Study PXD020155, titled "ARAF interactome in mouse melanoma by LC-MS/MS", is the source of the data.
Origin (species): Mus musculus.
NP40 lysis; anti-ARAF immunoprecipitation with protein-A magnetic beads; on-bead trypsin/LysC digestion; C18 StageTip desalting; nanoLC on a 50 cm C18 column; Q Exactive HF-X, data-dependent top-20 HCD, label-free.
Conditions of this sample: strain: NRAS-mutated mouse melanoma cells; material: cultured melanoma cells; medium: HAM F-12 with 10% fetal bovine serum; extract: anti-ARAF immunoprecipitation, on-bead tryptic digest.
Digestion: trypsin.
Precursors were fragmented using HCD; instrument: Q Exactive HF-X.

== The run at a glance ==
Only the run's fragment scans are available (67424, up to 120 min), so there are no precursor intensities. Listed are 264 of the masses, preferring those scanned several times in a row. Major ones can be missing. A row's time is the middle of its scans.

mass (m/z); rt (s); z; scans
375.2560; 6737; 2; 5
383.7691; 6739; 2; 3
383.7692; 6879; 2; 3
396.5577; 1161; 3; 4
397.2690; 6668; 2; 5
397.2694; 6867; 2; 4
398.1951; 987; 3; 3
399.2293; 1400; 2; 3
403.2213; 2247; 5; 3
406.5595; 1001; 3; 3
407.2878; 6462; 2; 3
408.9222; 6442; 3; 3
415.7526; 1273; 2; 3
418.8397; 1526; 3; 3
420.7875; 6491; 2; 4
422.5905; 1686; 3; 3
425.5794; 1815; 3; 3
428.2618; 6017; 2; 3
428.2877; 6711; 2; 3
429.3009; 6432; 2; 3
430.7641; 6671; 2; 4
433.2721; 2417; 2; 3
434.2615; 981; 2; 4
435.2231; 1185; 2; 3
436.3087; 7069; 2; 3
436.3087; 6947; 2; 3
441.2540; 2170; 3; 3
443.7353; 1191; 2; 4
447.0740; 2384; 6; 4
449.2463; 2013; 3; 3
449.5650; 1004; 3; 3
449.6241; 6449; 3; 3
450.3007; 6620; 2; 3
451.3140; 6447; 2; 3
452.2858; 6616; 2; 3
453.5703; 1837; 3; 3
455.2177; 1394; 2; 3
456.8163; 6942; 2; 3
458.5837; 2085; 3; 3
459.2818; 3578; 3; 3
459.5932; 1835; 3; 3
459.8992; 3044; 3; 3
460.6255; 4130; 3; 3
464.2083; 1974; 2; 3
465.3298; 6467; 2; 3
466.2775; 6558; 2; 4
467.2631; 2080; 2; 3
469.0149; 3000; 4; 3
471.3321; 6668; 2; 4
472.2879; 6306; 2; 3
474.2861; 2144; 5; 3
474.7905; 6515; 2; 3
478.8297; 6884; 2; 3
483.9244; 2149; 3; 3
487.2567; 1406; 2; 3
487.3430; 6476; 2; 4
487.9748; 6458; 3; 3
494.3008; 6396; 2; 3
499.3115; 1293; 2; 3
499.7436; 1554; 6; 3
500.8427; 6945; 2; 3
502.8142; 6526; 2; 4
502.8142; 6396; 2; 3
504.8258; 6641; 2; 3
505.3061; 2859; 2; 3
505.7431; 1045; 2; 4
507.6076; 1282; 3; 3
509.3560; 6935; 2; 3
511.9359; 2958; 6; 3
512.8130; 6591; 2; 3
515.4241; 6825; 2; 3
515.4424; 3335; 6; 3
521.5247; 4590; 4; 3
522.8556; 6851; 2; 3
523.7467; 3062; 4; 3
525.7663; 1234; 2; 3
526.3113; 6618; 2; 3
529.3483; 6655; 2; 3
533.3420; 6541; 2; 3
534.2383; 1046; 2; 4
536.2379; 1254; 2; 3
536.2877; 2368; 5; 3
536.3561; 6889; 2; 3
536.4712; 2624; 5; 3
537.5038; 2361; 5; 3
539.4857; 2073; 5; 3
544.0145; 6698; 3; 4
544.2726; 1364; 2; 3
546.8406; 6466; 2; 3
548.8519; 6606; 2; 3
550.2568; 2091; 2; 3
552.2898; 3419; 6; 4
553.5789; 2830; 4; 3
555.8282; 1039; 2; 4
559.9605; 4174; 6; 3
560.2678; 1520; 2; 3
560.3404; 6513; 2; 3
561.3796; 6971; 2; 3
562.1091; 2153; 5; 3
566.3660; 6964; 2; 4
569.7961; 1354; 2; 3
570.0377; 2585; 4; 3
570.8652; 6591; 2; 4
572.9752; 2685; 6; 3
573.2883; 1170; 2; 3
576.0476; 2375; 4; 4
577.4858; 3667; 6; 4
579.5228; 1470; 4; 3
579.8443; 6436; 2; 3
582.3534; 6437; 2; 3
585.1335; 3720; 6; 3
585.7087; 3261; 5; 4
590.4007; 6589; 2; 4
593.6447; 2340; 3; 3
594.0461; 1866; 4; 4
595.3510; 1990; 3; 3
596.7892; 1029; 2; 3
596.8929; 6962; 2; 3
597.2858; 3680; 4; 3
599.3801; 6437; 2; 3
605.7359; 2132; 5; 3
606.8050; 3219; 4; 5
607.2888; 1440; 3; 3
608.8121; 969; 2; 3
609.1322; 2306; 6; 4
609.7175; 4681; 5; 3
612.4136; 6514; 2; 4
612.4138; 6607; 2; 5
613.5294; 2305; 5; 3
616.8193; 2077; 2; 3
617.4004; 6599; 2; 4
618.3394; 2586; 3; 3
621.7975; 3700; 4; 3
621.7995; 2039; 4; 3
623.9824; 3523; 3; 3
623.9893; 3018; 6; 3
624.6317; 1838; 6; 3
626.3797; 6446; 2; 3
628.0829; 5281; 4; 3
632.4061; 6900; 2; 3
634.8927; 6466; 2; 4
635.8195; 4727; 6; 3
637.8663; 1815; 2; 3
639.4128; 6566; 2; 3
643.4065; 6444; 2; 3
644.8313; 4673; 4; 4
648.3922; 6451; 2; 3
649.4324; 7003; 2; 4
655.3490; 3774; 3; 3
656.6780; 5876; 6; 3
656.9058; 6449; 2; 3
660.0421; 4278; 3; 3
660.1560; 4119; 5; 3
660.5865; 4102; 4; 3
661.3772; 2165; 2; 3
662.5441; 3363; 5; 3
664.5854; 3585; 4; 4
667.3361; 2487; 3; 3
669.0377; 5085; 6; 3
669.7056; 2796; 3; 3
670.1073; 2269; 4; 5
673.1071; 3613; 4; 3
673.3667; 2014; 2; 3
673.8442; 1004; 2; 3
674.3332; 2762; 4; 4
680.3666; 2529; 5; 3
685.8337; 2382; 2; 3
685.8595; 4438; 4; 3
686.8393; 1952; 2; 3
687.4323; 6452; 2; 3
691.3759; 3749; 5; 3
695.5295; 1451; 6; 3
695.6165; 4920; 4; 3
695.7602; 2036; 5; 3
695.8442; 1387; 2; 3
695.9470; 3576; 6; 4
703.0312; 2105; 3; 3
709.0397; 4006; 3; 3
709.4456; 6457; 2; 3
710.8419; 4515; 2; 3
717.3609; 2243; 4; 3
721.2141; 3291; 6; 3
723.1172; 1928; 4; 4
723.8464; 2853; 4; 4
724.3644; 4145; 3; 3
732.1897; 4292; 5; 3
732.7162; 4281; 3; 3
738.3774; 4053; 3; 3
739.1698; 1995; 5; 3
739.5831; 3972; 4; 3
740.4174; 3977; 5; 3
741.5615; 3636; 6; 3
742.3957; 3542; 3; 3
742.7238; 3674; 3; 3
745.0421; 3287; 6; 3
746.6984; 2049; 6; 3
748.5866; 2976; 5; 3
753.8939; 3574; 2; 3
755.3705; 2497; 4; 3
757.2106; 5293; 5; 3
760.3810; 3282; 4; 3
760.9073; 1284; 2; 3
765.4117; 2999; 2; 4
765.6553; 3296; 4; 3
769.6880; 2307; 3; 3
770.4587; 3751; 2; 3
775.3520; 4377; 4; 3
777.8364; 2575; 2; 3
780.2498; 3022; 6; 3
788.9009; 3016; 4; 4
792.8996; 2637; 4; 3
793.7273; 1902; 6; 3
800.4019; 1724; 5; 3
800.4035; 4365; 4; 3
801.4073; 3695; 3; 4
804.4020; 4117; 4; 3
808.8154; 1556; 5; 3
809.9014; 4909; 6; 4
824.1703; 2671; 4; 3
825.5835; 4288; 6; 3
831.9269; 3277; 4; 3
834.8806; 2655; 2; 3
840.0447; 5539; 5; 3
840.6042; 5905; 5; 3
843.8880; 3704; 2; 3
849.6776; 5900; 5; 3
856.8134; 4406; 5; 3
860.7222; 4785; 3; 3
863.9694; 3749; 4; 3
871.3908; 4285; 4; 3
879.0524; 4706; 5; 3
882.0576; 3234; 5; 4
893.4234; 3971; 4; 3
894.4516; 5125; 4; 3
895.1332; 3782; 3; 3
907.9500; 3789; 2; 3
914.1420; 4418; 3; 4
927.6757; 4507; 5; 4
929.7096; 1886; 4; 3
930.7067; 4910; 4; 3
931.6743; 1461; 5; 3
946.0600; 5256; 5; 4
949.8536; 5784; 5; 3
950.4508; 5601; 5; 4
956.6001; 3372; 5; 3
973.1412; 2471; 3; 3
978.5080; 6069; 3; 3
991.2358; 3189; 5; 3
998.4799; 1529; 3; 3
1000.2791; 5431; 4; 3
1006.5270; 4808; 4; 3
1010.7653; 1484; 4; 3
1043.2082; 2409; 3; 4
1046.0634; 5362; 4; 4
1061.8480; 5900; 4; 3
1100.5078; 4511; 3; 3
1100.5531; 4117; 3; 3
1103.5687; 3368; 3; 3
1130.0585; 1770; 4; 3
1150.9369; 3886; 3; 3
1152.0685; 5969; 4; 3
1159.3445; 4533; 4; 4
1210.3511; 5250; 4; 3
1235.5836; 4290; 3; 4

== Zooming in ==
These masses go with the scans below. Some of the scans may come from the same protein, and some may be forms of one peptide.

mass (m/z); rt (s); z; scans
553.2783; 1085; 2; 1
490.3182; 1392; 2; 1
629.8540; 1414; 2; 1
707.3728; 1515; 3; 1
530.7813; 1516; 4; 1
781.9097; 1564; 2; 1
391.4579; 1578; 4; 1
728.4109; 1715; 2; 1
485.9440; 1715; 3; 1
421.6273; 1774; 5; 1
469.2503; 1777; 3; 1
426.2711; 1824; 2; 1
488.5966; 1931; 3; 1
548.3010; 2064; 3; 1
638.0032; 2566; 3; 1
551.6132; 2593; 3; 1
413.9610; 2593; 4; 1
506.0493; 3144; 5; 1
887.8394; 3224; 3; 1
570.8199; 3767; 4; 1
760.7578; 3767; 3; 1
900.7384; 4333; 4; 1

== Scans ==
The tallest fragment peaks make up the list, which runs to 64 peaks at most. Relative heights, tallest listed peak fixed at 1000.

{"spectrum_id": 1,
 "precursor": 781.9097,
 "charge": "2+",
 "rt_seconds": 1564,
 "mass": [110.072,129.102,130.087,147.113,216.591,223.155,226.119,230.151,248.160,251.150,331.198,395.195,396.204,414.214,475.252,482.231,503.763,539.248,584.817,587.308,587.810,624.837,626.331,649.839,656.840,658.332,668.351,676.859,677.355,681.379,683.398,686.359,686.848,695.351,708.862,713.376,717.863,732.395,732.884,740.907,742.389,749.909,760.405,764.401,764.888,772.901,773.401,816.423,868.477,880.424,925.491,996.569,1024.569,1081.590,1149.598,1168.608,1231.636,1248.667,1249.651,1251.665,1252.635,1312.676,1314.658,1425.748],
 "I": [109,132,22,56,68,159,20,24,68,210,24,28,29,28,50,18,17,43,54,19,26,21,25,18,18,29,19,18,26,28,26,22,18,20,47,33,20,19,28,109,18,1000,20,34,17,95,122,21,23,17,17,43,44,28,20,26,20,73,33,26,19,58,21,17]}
Fragment assignments:
y1 147.113
y2 248.160
y3 395.195
y4 482.231
y5 539.248
y7 695.351
y10 880.424
y12 1149.598
y13 1312.676
y13++ 656.840
y14 1425.748
y14++ 713.376
b2 251.150
b3 414.214
b5 683.398
b8 868.477
b9 925.491
b10 1024.569
b11 1081.590
b12 1168.608
b12++ 584.817
b13++ 658.332
b14++ 708.862
y1-H2O 129.102
y1-NH3 130.087
y2-H2O 230.151
y3-CH4SO 331.198
y5-CH4SO 475.252
y10-CH4SO 816.423
y13-CH4SO 1248.667
y13-CH4SO++ 624.837
y14-CH4SO++ 681.379
b3-H2O 396.204
b13-CH4SO 1251.665
a2 223.155
a10 996.569
p-CH4SO++ 749.909
p-H2O++ 772.901
p-NH3++ 773.401
immonium H 110.072
Plausible peptides: {"HLYLRGGAGVGSM[Oxidation]TK": "secure, 99%"}

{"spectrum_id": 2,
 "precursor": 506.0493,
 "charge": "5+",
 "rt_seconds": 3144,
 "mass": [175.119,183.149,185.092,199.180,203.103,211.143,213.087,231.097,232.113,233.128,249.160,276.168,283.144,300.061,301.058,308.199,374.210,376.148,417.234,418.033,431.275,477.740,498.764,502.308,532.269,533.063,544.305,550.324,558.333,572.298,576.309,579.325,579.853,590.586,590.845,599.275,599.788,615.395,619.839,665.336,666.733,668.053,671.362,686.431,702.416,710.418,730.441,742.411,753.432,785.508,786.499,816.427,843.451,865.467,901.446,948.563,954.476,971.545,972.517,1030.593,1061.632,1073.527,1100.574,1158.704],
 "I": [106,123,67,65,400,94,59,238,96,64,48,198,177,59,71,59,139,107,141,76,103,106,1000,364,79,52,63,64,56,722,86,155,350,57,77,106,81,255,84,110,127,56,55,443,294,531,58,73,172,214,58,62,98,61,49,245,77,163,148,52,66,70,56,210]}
Fragment assignments:
y1 175.119
y6 576.309
y8++ 417.234
y9++ 498.764
y10++ 572.298
y11++ 665.336
b5 579.325
b8 954.476
b8++ 477.740
b10++ 599.275
y8-NH3 816.427
internal PYD 376.148
Plausible peptides: {"HKELAPYDENWFYTRAASTAR": "probable, 90%"}

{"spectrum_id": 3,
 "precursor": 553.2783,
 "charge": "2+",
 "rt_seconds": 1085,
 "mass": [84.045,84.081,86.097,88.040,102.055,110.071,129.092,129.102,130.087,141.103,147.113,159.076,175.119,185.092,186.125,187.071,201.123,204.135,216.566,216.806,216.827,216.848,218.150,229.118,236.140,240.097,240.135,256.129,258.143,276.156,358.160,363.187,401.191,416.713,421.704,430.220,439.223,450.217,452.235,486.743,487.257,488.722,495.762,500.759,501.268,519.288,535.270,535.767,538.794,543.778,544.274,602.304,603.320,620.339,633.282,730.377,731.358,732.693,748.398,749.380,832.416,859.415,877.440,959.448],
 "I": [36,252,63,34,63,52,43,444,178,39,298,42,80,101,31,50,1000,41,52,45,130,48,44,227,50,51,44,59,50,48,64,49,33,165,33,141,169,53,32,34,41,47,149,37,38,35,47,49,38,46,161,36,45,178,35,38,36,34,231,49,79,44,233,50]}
Fragment assignments:
y1 147.113
y2 276.156
y3 363.187
y4 519.288
y5 620.339
y6 748.398
y7 877.440
y7++ 439.223
y8++ 495.762
b2 229.118
b3 358.160
b8 959.448
y1-H2O 129.102
y1-NH3 130.087
y2-H2O 258.143
y5-NH3 603.320
y6-H2O 730.377
y7-H2O++ 430.220
y8-NH3++ 487.257
a1 88.040
a2 201.123
p-H2O++ 544.274
immonium E-H2O 84.045
immonium K-NH3 84.081
immonium L/I 86.097
immonium E 102.055
Plausible peptides: {"DLEQTRSEK": "secure, 99%"}

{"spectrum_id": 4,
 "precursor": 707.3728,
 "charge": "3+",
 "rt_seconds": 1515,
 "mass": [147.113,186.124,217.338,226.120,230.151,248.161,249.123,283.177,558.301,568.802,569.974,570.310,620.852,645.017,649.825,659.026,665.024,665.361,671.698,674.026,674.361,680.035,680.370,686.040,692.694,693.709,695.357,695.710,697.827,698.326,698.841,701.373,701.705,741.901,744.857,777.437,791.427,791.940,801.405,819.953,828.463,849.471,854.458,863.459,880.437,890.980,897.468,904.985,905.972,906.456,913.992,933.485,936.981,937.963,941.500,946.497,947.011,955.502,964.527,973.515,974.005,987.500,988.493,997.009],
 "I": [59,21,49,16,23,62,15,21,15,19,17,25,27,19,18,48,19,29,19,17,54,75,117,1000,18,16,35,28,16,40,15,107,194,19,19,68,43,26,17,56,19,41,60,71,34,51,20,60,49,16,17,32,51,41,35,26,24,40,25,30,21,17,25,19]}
Compared with scan 1, this peptide measures about 557.29 Da heavier. Shared peaks include scan 1's y1 and y2. Shifted by that mass, divided by the ion's charge: scan 1's b12++ to 863.459 (b18++ here), b13++ to 936.981 (b19++ here), b14++ to 987.500 (b20++ here).
Fragment assignments:
y1 147.113
y2 248.161
b6 558.301
b7 695.357
b11++ 620.852
b15++ 741.901
b16++ 791.427
b17++ 819.953
b18++ 863.459
b19++ 936.981
b20++ 987.500
y2-H2O 230.151
b18-H2O++ 854.458
p-CH4SO+++ 686.040
p-H2O+++ 701.373
p-NH3+++ 701.705
Plausible peptides: {"AASTARHLYLRGGAGVGSM[Oxidation]TK": "probable, 90%"}

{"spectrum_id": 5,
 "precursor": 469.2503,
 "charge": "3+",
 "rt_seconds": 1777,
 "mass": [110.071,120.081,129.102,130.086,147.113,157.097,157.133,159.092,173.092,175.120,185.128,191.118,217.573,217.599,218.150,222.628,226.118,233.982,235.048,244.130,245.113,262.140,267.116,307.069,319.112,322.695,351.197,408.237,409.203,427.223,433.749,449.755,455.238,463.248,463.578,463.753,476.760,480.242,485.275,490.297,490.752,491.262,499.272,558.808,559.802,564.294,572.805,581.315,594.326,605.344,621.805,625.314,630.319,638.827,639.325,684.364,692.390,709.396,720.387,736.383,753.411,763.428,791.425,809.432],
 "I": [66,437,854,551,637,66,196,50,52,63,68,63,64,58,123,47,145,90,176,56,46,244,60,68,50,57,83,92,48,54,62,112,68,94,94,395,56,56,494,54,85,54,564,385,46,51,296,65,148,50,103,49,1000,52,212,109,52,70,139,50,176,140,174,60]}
Fragment assignments:
y1 147.113
y2 262.140
y4 480.242
y10++ 559.802
b3++ 222.628
b6++ 351.197
b8++ 463.753
b9++ 499.272
b10++ 572.805
b11++ 630.319
y1-H2O 129.102
y1-NH3 130.086
y2-H2O 244.130
y2-NH3 245.113
b3-NH3 427.223
b6-NH3 684.364
b8-NH3++ 455.238
b10-NH3++ 564.294
b11-NH3++ 621.805
p-H2O+++ 463.248
p-NH3+++ 463.578
internal PQ 226.118
immonium F 120.081
Plausible peptides: {"RMRLSGPQAFDK": "secure, 99%"}

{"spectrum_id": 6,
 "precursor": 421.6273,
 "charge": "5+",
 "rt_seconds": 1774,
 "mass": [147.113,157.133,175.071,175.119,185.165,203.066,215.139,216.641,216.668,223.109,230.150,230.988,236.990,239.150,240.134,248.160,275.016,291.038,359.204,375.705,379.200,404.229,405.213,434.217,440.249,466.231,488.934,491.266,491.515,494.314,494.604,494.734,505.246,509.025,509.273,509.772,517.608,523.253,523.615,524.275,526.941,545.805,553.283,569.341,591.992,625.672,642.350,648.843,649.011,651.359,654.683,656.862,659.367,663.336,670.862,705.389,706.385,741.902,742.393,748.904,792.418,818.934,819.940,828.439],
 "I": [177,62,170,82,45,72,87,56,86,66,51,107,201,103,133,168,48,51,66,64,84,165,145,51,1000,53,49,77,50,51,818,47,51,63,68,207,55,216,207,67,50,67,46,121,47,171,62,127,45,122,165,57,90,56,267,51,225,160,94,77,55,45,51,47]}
Compared with scan 4, this peptide measures about 16.00 Da lighter. The peaks in common include that scan's b15++, b17++, y1 and y2.
Fragment assignments:
y1 147.113
y2 248.160
y3 379.200
y4 466.231
y5 523.253
y13++ 648.843
y14++ 705.389
y17+++ 591.992
y18+++ 625.672
y19+++ 654.683
b15++ 741.902
b17++ 819.940
y2-H2O 230.150
y5-H2O 505.246
Plausible peptides: {"AASTARHLYLRGGAGVGSMTK": "secure, 99%"}

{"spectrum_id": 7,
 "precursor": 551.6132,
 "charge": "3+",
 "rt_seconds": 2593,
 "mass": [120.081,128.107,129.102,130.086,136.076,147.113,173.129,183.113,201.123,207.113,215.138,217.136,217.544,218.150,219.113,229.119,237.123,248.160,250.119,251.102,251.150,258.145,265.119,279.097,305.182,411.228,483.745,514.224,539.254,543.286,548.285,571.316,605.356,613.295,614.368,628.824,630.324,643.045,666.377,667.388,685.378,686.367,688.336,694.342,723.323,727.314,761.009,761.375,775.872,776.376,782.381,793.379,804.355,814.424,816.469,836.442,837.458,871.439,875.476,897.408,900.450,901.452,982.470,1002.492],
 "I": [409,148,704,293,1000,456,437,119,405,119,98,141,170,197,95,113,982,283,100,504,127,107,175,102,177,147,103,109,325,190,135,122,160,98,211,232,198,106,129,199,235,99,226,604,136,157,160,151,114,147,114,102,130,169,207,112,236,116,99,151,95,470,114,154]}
Fragment assignments:
y1 147.113
y2 248.160
y3 411.228
y4 548.285
y6 782.381
y7 897.408
b3++ 201.123
b6 685.378
b8 871.439
y1-H2O 129.102
y1-NH3 130.086
b11-NH3++ 613.295
b12-H2O++ 694.342
a2 217.136
immonium F 120.081
immonium Y 136.076
Plausible peptides: {"MLRLGNADSFHYTK": "secure, 99%"}

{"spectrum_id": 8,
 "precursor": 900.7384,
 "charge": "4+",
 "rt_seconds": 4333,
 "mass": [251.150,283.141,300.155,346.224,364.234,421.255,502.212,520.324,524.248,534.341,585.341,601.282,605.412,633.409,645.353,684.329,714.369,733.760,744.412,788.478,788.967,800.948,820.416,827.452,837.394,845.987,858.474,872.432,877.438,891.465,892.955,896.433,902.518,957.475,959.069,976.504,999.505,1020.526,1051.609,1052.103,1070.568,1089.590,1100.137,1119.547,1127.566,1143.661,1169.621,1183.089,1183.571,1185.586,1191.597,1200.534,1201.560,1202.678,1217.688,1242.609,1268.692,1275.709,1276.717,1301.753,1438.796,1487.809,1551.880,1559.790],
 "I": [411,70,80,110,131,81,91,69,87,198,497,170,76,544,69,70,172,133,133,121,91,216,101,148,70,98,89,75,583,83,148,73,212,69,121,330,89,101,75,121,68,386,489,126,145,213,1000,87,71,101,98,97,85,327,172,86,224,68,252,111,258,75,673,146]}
Fragment assignments:
y13++ 788.478
y14++ 845.987
y15++ 902.518
y16++ 959.069
y18++ 1051.609
y19++ 1100.137
y19+++ 733.760
y20++ 1143.661
b3 300.155
b9 957.475
y18++ M+1 1052.103
Plausible peptides: {"IGELEVGQMENISPGQIIDEPIRPVNIPRKEK at M+1": "probable, 90%"}

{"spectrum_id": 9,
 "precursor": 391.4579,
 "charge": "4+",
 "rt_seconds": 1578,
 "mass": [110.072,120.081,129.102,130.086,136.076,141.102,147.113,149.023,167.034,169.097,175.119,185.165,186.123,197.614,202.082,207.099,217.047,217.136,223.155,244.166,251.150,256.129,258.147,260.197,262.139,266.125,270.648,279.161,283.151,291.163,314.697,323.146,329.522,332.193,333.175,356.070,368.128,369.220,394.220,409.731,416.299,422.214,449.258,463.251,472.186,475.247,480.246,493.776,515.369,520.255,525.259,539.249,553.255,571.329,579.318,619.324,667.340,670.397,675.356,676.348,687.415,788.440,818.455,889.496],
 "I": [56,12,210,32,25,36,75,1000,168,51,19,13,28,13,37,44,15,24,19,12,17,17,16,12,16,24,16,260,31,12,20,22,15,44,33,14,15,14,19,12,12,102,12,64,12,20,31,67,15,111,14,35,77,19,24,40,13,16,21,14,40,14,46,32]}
Same neutral mass as scan 1, at another charge and at about the same time. The peaks in common include that scan's b2, y1 and y5.
Fragment assignments:
y1 147.113
y5 539.249
b2 251.150
b9++ 463.251
y1-H2O 129.102
y1-NH3 130.086
a2 223.155
immonium H 110.072
immonium Y 136.076
Plausible peptides: {"HLYLRGGAGVGSM[Oxidation]TK": "probable, 90%"}
Probable second peptide in the scan: GKPAMGDVLRK, 3+, precursor 391.23. Ions: b2 186.123, y3 416.299, y4 515.369, y6 687.415, y7 818.455, y8 889.496

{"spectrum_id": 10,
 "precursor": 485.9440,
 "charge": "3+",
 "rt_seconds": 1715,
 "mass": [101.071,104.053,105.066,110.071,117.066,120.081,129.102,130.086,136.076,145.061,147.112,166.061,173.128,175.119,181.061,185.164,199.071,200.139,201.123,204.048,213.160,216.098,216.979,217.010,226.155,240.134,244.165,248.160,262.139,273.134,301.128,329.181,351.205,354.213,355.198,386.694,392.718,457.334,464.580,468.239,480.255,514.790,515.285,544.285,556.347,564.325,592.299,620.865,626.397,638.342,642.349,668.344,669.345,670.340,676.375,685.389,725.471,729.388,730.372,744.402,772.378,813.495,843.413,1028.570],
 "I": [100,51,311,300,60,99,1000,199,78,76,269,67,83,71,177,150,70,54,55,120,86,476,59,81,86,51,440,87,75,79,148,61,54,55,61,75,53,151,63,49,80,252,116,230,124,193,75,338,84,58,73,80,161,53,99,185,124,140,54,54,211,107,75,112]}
Fragment assignments:
y1 147.112
y2 244.165
y5 556.347
y6 685.389
y7 813.495
y9 1028.570
y9++ 514.790
y10++ 564.325
y11++ 620.865
b2 216.098
b3 329.181
b5 515.285
y1-H2O 129.102
y1-NH3 130.086
y2-H2O 226.155
y3-H2O 354.213
y3-NH3 355.198
y12-NH3++ 676.375
b2-NH3 199.071
immonium Q 101.071
Plausible peptides: {"SQLVSQKEAIQPK": "secure, 99%"}

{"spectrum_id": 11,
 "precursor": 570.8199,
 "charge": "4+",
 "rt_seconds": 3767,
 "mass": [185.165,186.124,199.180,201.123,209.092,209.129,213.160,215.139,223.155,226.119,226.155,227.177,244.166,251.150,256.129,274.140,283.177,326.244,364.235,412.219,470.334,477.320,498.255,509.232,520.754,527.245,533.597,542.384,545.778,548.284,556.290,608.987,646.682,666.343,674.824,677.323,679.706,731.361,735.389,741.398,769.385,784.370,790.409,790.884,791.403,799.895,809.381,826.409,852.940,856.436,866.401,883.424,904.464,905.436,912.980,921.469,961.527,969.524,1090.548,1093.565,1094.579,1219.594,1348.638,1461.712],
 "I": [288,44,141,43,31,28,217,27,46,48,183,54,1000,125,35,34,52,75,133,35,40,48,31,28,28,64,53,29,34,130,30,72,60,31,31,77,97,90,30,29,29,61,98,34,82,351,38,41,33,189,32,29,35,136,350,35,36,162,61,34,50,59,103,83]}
Fragment assignments:
y2 244.166
y14++ 852.940
y15++ 921.469
b2 213.160
b3 326.244
b17+++ 679.706
y2-H2O 226.155
a2 185.165
internal LLH 364.235
internal LLLH 477.320
internal HLEE 509.232
internal YRLD 548.284
Plausible peptides: {"VLLLHLEEGKDLEYRLDPK": "probable, 90%"}

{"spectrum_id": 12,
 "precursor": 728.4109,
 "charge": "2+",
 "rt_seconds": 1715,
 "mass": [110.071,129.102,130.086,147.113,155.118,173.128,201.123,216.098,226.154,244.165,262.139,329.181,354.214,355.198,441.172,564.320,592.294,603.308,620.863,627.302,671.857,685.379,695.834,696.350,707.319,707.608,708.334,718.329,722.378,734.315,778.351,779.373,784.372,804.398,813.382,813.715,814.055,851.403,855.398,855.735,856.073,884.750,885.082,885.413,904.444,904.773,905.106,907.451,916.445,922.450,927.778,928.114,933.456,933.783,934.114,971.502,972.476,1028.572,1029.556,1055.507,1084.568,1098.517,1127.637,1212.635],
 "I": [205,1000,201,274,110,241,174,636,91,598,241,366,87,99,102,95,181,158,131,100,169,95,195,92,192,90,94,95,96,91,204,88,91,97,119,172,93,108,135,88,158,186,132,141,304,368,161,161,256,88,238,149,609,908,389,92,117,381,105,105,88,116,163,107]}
The same neutral mass as scan 10, in a different charge state and at about the same time. Shared peaks include scan 10's b2, b3, y1, y2, y6, y9, y10++ and y11++.
Fragment assignments:
y1 147.113
y2 244.165
y6 685.379
y9 1028.572
y10 1127.637
y10++ 564.320
y11++ 620.863
b2 216.098
b3 329.181
b9 971.502
b11 1212.635
y1-H2O 129.102
y1-NH3 130.086
y2-H2O 226.154
y3-H2O 354.214
y3-NH3 355.198
Plausible peptides: {"SQLVSQKEAIQPK": "secure, 99%"}

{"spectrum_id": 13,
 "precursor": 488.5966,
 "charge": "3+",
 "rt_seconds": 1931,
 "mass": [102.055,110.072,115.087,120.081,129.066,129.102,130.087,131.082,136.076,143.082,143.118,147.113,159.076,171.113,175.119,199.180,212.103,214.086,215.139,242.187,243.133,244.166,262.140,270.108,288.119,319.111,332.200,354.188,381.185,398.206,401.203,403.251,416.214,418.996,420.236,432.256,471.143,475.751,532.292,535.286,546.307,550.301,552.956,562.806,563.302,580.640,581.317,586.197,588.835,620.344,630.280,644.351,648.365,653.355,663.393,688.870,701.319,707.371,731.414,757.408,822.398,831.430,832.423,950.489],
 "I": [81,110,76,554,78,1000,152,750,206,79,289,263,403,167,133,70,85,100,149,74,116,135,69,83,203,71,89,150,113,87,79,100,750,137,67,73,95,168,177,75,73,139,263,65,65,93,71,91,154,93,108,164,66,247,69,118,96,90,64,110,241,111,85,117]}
Fragment assignments:
y1 147.113
y2 262.140
y4 416.214
y6 707.371
y6++ 354.188
y7 822.398
y8 950.489
y8++ 475.751
y9++ 532.292
y10++ 588.835
y11++ 653.355
y12++ 688.870
b2 159.076
b3 288.119
b4 401.203
b7 757.408
y1-H2O 129.102
y1-NH3 130.087
y4-H2O 398.206
y11-H2O++ 644.351
b3-H2O 270.108
a2 131.082
internal EL-CO 215.139
internal LK 242.187
internal EL 243.133
internal KDYK 535.286
immonium E 102.055
immonium Y 136.076
Plausible peptides: {"SAELLKDYKPGDK": "secure, 99%"}

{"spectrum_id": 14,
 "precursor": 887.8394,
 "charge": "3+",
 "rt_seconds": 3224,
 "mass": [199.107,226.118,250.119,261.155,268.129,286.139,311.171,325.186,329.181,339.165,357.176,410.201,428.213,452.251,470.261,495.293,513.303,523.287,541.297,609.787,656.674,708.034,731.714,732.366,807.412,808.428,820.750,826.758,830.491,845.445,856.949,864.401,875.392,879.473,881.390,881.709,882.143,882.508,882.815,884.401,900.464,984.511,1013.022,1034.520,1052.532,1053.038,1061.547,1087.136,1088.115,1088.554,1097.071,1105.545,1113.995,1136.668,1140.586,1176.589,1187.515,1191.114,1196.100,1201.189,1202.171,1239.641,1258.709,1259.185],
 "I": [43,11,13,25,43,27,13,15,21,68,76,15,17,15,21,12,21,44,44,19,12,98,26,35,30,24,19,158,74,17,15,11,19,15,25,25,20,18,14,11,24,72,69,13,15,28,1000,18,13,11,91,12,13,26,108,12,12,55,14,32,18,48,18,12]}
Fragment assignments:
y2 261.155
y23+++ 830.491
b21++ 1087.136
b22++ 1136.668
b23++ 1201.189
y20-NH3++ 1088.115
Plausible peptides: {"GDVPTKRPPVLRAGVNTVTTLVENK": "uncertain, 60%"}

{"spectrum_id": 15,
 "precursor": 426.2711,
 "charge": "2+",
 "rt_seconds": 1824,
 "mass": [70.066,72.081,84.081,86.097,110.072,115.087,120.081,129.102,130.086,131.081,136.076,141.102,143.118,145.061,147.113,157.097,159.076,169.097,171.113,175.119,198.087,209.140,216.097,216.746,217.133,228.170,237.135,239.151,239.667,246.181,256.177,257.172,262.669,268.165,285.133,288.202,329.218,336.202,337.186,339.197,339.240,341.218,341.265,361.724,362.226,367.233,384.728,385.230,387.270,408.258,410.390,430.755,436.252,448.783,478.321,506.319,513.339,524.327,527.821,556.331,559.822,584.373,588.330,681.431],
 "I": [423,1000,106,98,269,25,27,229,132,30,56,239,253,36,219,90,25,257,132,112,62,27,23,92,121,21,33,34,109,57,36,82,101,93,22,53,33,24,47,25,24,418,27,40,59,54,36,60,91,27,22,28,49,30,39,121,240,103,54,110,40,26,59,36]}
Fragment assignments:
y1 147.113
y2 246.181
y5 513.339
y5++ 257.172
y6 584.373
y7 681.431
y7++ 341.218
b2 171.113
b3 268.165
b4 339.197
b5 436.252
y1-H2O 129.102
y1-NH3 130.086
y2-H2O 228.170
a2 143.118
a5 408.258
internal AP-CO 141.102
internal AP 169.097
internal APAP 337.186
internal PAVV 367.233
immonium P 70.066
immonium V 72.081
immonium K-NH3 84.081
Plausible peptides: {"VAPAPAVVK": "secure, 99%"}

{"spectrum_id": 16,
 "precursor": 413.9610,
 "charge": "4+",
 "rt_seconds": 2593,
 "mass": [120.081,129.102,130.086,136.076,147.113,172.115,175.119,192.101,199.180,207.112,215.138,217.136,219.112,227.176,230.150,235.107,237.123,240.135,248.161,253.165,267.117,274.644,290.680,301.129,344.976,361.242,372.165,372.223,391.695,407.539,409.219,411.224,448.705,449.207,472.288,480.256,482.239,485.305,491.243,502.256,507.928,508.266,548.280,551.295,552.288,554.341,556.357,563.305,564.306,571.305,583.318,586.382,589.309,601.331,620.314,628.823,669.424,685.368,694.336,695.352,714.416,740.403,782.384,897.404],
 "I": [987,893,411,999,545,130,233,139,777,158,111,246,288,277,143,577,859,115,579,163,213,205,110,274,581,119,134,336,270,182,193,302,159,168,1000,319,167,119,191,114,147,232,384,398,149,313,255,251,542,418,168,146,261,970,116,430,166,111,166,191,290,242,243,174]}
Same neutral mass as scan 7, in a different charge state and at about the same time. The peaks in common include that scan's b6, y1, y2, y3, y4, y6 and y7.
Fragment assignments:
y1 147.113
y2 248.161
y3 411.224
y4 548.280
y4++ 274.644
y5 695.352
y6 782.384
y6++ 391.695
y7 897.404
y7++ 449.207
y13+++ 507.928
b6 685.368
y1-H2O 129.102
y1-NH3 130.086
y2-H2O 230.150
b12-H2O++ 694.336
a2 217.136
internal SFH 372.165
immonium F 120.081
immonium Y 136.076
y13+++ M+1 508.266
Plausible peptides: {"MLRLGNADSFHYTK": "secure, 99%"}
Probable second peptide in the scan: SRPFTVAASFR, 3+, precursor 413.56. Ions: y1 175.119, y3 409.219, y4 480.256, y5 551.295, b5 589.309

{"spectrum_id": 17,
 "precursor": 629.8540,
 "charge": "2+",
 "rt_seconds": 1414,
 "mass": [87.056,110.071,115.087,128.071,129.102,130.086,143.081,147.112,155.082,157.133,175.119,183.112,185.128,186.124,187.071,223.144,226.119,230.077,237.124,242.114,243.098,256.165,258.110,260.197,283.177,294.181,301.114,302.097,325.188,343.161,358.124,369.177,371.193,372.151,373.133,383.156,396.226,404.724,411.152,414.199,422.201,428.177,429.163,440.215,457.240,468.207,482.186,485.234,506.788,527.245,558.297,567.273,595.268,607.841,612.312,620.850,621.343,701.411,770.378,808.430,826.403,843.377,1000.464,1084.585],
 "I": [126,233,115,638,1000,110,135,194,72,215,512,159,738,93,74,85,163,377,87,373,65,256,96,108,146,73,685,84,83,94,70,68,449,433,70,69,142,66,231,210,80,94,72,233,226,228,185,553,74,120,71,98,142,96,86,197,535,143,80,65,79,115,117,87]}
Fragment assignments:
y1 175.119
y5 701.411
b2 143.081
b6 558.297
b8++ 404.724
b10 1084.585
y8-NH3++ 506.788
a2 115.087
p-H2O++ 620.850
p-NH3++ 621.343
immonium H 110.071
Plausible peptides: {"AASTARHLYLR": "probable, 90%"}

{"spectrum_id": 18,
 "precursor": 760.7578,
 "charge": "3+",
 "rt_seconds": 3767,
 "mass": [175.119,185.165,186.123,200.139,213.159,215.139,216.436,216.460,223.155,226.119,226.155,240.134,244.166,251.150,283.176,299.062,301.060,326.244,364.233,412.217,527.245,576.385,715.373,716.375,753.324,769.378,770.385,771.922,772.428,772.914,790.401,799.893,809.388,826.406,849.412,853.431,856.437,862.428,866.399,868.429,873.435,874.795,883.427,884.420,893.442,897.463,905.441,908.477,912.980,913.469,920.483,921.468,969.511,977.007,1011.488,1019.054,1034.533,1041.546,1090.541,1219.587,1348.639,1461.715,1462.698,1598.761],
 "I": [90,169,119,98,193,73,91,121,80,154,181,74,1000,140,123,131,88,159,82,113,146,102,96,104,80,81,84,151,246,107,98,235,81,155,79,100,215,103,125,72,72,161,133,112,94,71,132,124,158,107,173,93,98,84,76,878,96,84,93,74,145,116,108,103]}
The same neutral mass as scan 11, in a different charge state and at about the same time. Recurring here: scan 11's b2, b3, y2 and y15++.
Fragment assignments:
y2 244.166
y7 920.483
y15++ 921.468
b2 213.159
b3 326.244
b5 576.385
b17++ 1019.054
y2-H2O 226.155
y16-NH3++ 969.511
a2 185.165
internal LLH 364.233
Plausible peptides: {"VLLLHLEEGKDLEYRLDPK": "probable, 90%"}

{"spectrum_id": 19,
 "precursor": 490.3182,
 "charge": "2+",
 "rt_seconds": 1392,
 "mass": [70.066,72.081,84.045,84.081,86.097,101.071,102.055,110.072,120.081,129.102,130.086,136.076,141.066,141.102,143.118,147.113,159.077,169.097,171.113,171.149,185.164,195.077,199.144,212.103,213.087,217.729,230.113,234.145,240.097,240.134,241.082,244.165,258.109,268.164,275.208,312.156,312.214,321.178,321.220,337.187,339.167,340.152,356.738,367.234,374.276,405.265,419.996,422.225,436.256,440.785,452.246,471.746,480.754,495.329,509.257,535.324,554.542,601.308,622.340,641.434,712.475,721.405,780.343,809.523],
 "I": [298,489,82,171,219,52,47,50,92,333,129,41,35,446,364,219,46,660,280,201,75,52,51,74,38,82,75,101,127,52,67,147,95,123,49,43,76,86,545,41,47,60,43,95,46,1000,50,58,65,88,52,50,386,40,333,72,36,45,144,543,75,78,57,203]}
Against scan 15, the neutral mass is about 128.09 Da heavier. The peaks in common include scan 15's b2, b3, b5 and y1. Shifted by that mass, divided by the ion's charge: that scan's y2 to 374.276 (y3 here), y5 to 641.434 (y6 here), y5++ to 321.220 (y6++ here), y6 to 712.475 (y7 here), y7 to 809.523 (y8 here).
Fragment assignments:
y1 147.113
y2 275.208
y3 374.276
y6 641.434
y6++ 321.220
y7 712.475
y7++ 356.738
y8 809.523
y8++ 405.265
y9++ 440.785
b2 171.113
b3 268.164
b5 436.256
y1-H2O 129.102
y1-NH3 130.086
a2 143.118
internal AP-CO 141.102
internal AP 169.097
internal VV-CO 171.149
internal VV 199.144
internal APA 240.134
internal APAP 337.187
internal PAVV 367.234
internal PAVVK 495.329
internal PAPAVV 535.324
immonium P 70.066
immonium V 72.081
immonium K-NH3 84.081
Plausible peptides: {"VAPAPAVVKK": "secure, 99%"}

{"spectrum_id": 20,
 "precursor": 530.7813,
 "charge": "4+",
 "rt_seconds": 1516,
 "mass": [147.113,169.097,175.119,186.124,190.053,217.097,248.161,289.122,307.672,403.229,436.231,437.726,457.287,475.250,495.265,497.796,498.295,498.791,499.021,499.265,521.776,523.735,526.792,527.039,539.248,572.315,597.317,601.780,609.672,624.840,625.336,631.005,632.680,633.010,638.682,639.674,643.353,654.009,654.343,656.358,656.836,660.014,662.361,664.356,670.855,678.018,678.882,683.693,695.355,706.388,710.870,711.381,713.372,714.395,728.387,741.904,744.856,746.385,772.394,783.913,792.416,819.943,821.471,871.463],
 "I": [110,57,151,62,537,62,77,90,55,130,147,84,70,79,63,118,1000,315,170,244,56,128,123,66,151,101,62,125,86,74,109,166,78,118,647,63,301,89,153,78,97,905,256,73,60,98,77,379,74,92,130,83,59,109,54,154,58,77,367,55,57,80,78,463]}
The same neutral mass as scan 4, in a different charge state and at about the same time. The peaks in common include that scan's b7, b15++, b17++, y1 and y2.
Fragment assignments:
y1 147.113
y2 248.161
y5 539.248
y13++ 656.836
y14++ 713.372
y17+++ 597.317
y18+++ 631.005
y19+++ 660.014
y19++++ 495.265
y20+++ 683.693
b7 695.355
b15++ 741.904
b17++ 819.943
y5-CH4SO 475.250
y13-CH4SO++ 624.840
y13-CH4SO++ M+1 625.336
Plausible peptides: {"AASTARHLYLRGGAGVGSM[Oxidation]TK": "secure, 99%"}

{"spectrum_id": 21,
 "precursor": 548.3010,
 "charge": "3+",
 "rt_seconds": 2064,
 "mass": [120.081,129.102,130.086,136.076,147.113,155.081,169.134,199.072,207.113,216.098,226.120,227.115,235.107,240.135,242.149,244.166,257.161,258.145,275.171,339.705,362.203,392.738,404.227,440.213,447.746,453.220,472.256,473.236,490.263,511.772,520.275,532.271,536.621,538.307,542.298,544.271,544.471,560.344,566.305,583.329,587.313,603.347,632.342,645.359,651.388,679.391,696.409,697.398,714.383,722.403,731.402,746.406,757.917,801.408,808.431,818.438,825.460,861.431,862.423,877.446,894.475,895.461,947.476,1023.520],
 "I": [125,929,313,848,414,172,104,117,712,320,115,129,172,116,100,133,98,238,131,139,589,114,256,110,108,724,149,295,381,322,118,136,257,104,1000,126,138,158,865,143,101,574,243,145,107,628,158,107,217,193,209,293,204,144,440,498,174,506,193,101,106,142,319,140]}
Fragment assignments:
y1 147.113
y2 275.171
y3 362.203
y4 490.263
y5 603.347
y6 731.402
y7 818.438
y8 947.476
y12++ 722.403
y13++ 757.917
b5 583.329
b6 696.409
b7 825.460
y1-H2O 129.102
y1-NH3 130.086
y2-H2O 257.161
y2-NH3 258.145
y4-H2O 472.256
y4-NH3 473.236
y6-NH3 714.383
y7-NH3 801.408
b4-NH3 453.220
b4-NH3++ 227.115
b5-NH3 566.305
b6-NH3 679.391
b6-H2O++ 339.705
b7-NH3 808.431
b7-H2O++ 404.227
b8-H2O 894.475
b8-NH3 895.461
b8-H2O++ 447.746
b9-NH3 1023.520
b9-H2O++ 511.772
b11-H2O++ 632.342
p-H2O+++ 542.298
internal SQ 216.098
internal QL 242.149
Plausible peptides: {"QANRLLESQLQSQK": "secure, 99%"}

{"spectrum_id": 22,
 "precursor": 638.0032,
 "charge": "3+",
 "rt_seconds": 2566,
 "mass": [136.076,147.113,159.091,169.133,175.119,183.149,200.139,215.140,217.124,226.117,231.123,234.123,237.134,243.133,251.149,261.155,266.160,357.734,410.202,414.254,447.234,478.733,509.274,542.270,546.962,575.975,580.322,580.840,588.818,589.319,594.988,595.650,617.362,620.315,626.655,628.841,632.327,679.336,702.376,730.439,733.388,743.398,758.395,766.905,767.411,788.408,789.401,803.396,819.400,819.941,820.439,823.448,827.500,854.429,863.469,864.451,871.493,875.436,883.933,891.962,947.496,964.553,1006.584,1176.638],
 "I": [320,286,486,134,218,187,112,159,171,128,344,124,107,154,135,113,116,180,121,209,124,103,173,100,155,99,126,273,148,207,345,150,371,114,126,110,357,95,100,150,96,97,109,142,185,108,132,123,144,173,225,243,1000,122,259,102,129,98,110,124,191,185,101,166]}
Fragment assignments:
y1 147.113
y2 261.155
y3 447.234
y6 803.396
y13++ 819.941
y13+++ 546.962
y14++ 863.469
y14+++ 575.975
b12++ 733.388
p-NH3+++ 632.327
immonium W 159.091
y13++ M+1 820.439
Plausible peptides: {"WSHLRGPFKEVQWNK": "probable, 90%"}
Probable second peptide in the scan: KHLEINPDHPIVETLR, 3+, precursor 637.69. Ions: y1 175.119, b2 266.160, y5 617.362, y6 730.439, y7 827.500, b8 947.496, y8 964.553, y10 1176.638

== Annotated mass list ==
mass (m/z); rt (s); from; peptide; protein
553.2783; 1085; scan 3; DLEQTRSEK; Myo5a
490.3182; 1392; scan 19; VAPAPAVVKK; Rpl7a
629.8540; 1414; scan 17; AASTARHLYLR; Rps19
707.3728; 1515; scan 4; AASTARHLYLRGGAGVGSM[Oxidation]TK; Rps19
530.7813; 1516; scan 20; AASTARHLYLRGGAGVGSM[Oxidation]TK; Rps19
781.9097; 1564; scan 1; HLYLRGGAGVGSM[Oxidation]TK; Rps19
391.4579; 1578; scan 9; HLYLRGGAGVGSM[Oxidation]TK; Rps19
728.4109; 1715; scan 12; SQLVSQKEAIQPK; Myo5a
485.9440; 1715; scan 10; SQLVSQKEAIQPK; Myo5a
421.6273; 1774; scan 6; AASTARHLYLRGGAGVGSMTK; Rps19
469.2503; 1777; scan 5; RMRLSGPQAFDK; Med17
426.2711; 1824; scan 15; VAPAPAVVK; Rpl7a
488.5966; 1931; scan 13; SAELLKDYKPGDK; Myo5a
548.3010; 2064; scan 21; QANRLLESQLQSQK; a variant or close relative of Myo5a
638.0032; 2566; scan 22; WSHLRGPFKEVQWNK; Med17
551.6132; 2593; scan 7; MLRLGNADSFHYTK; Myo5a
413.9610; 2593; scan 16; MLRLGNADSFHYTK; Myo5a
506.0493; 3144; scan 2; HKELAPYDENWFYTRAASTAR; Rps19
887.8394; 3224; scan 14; GDVPTKRPPVLRAGVNTVTTLVENK (uncertain); Rpl7a, if the peptide is right
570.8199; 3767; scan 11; VLLLHLEEGKDLEYRLDPK; Myo5a
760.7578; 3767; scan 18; VLLLHLEEGKDLEYRLDPK; Myo5a
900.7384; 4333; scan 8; IGELEVGQMENISPGQIIDEPIRPVNIPRKEK at M+1; Myo5a

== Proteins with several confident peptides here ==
- Scans 1, 2, 4, 6, 9, 17 and 20: 4 peptides of Small ribosomal subunit protein eS19 (Rps19, Q9CZX8). These scans cover residues 42-77 of its 145 residues.
- Scans 3, 7, 8, 10, 11, 12, 13, 16, 18 and 21: 7 peptides of Unconventional myosin-Va (Myo5a, Q99104) or of its close relatives.
- Scans 5 and 22: 2 peptides of Mediator of RNA polymerase II transcription subunit 17 (Med17, Q8VCD5). These scans cover residues 402-413 and 613-627 of its 649 residues.
- Scans 15 and 19: 2 peptides of Large ribosomal subunit protein eL8 (Rpl7a, P12970). These scans cover residues 12-21 of its 266 residues. Scan 14 may belong here too.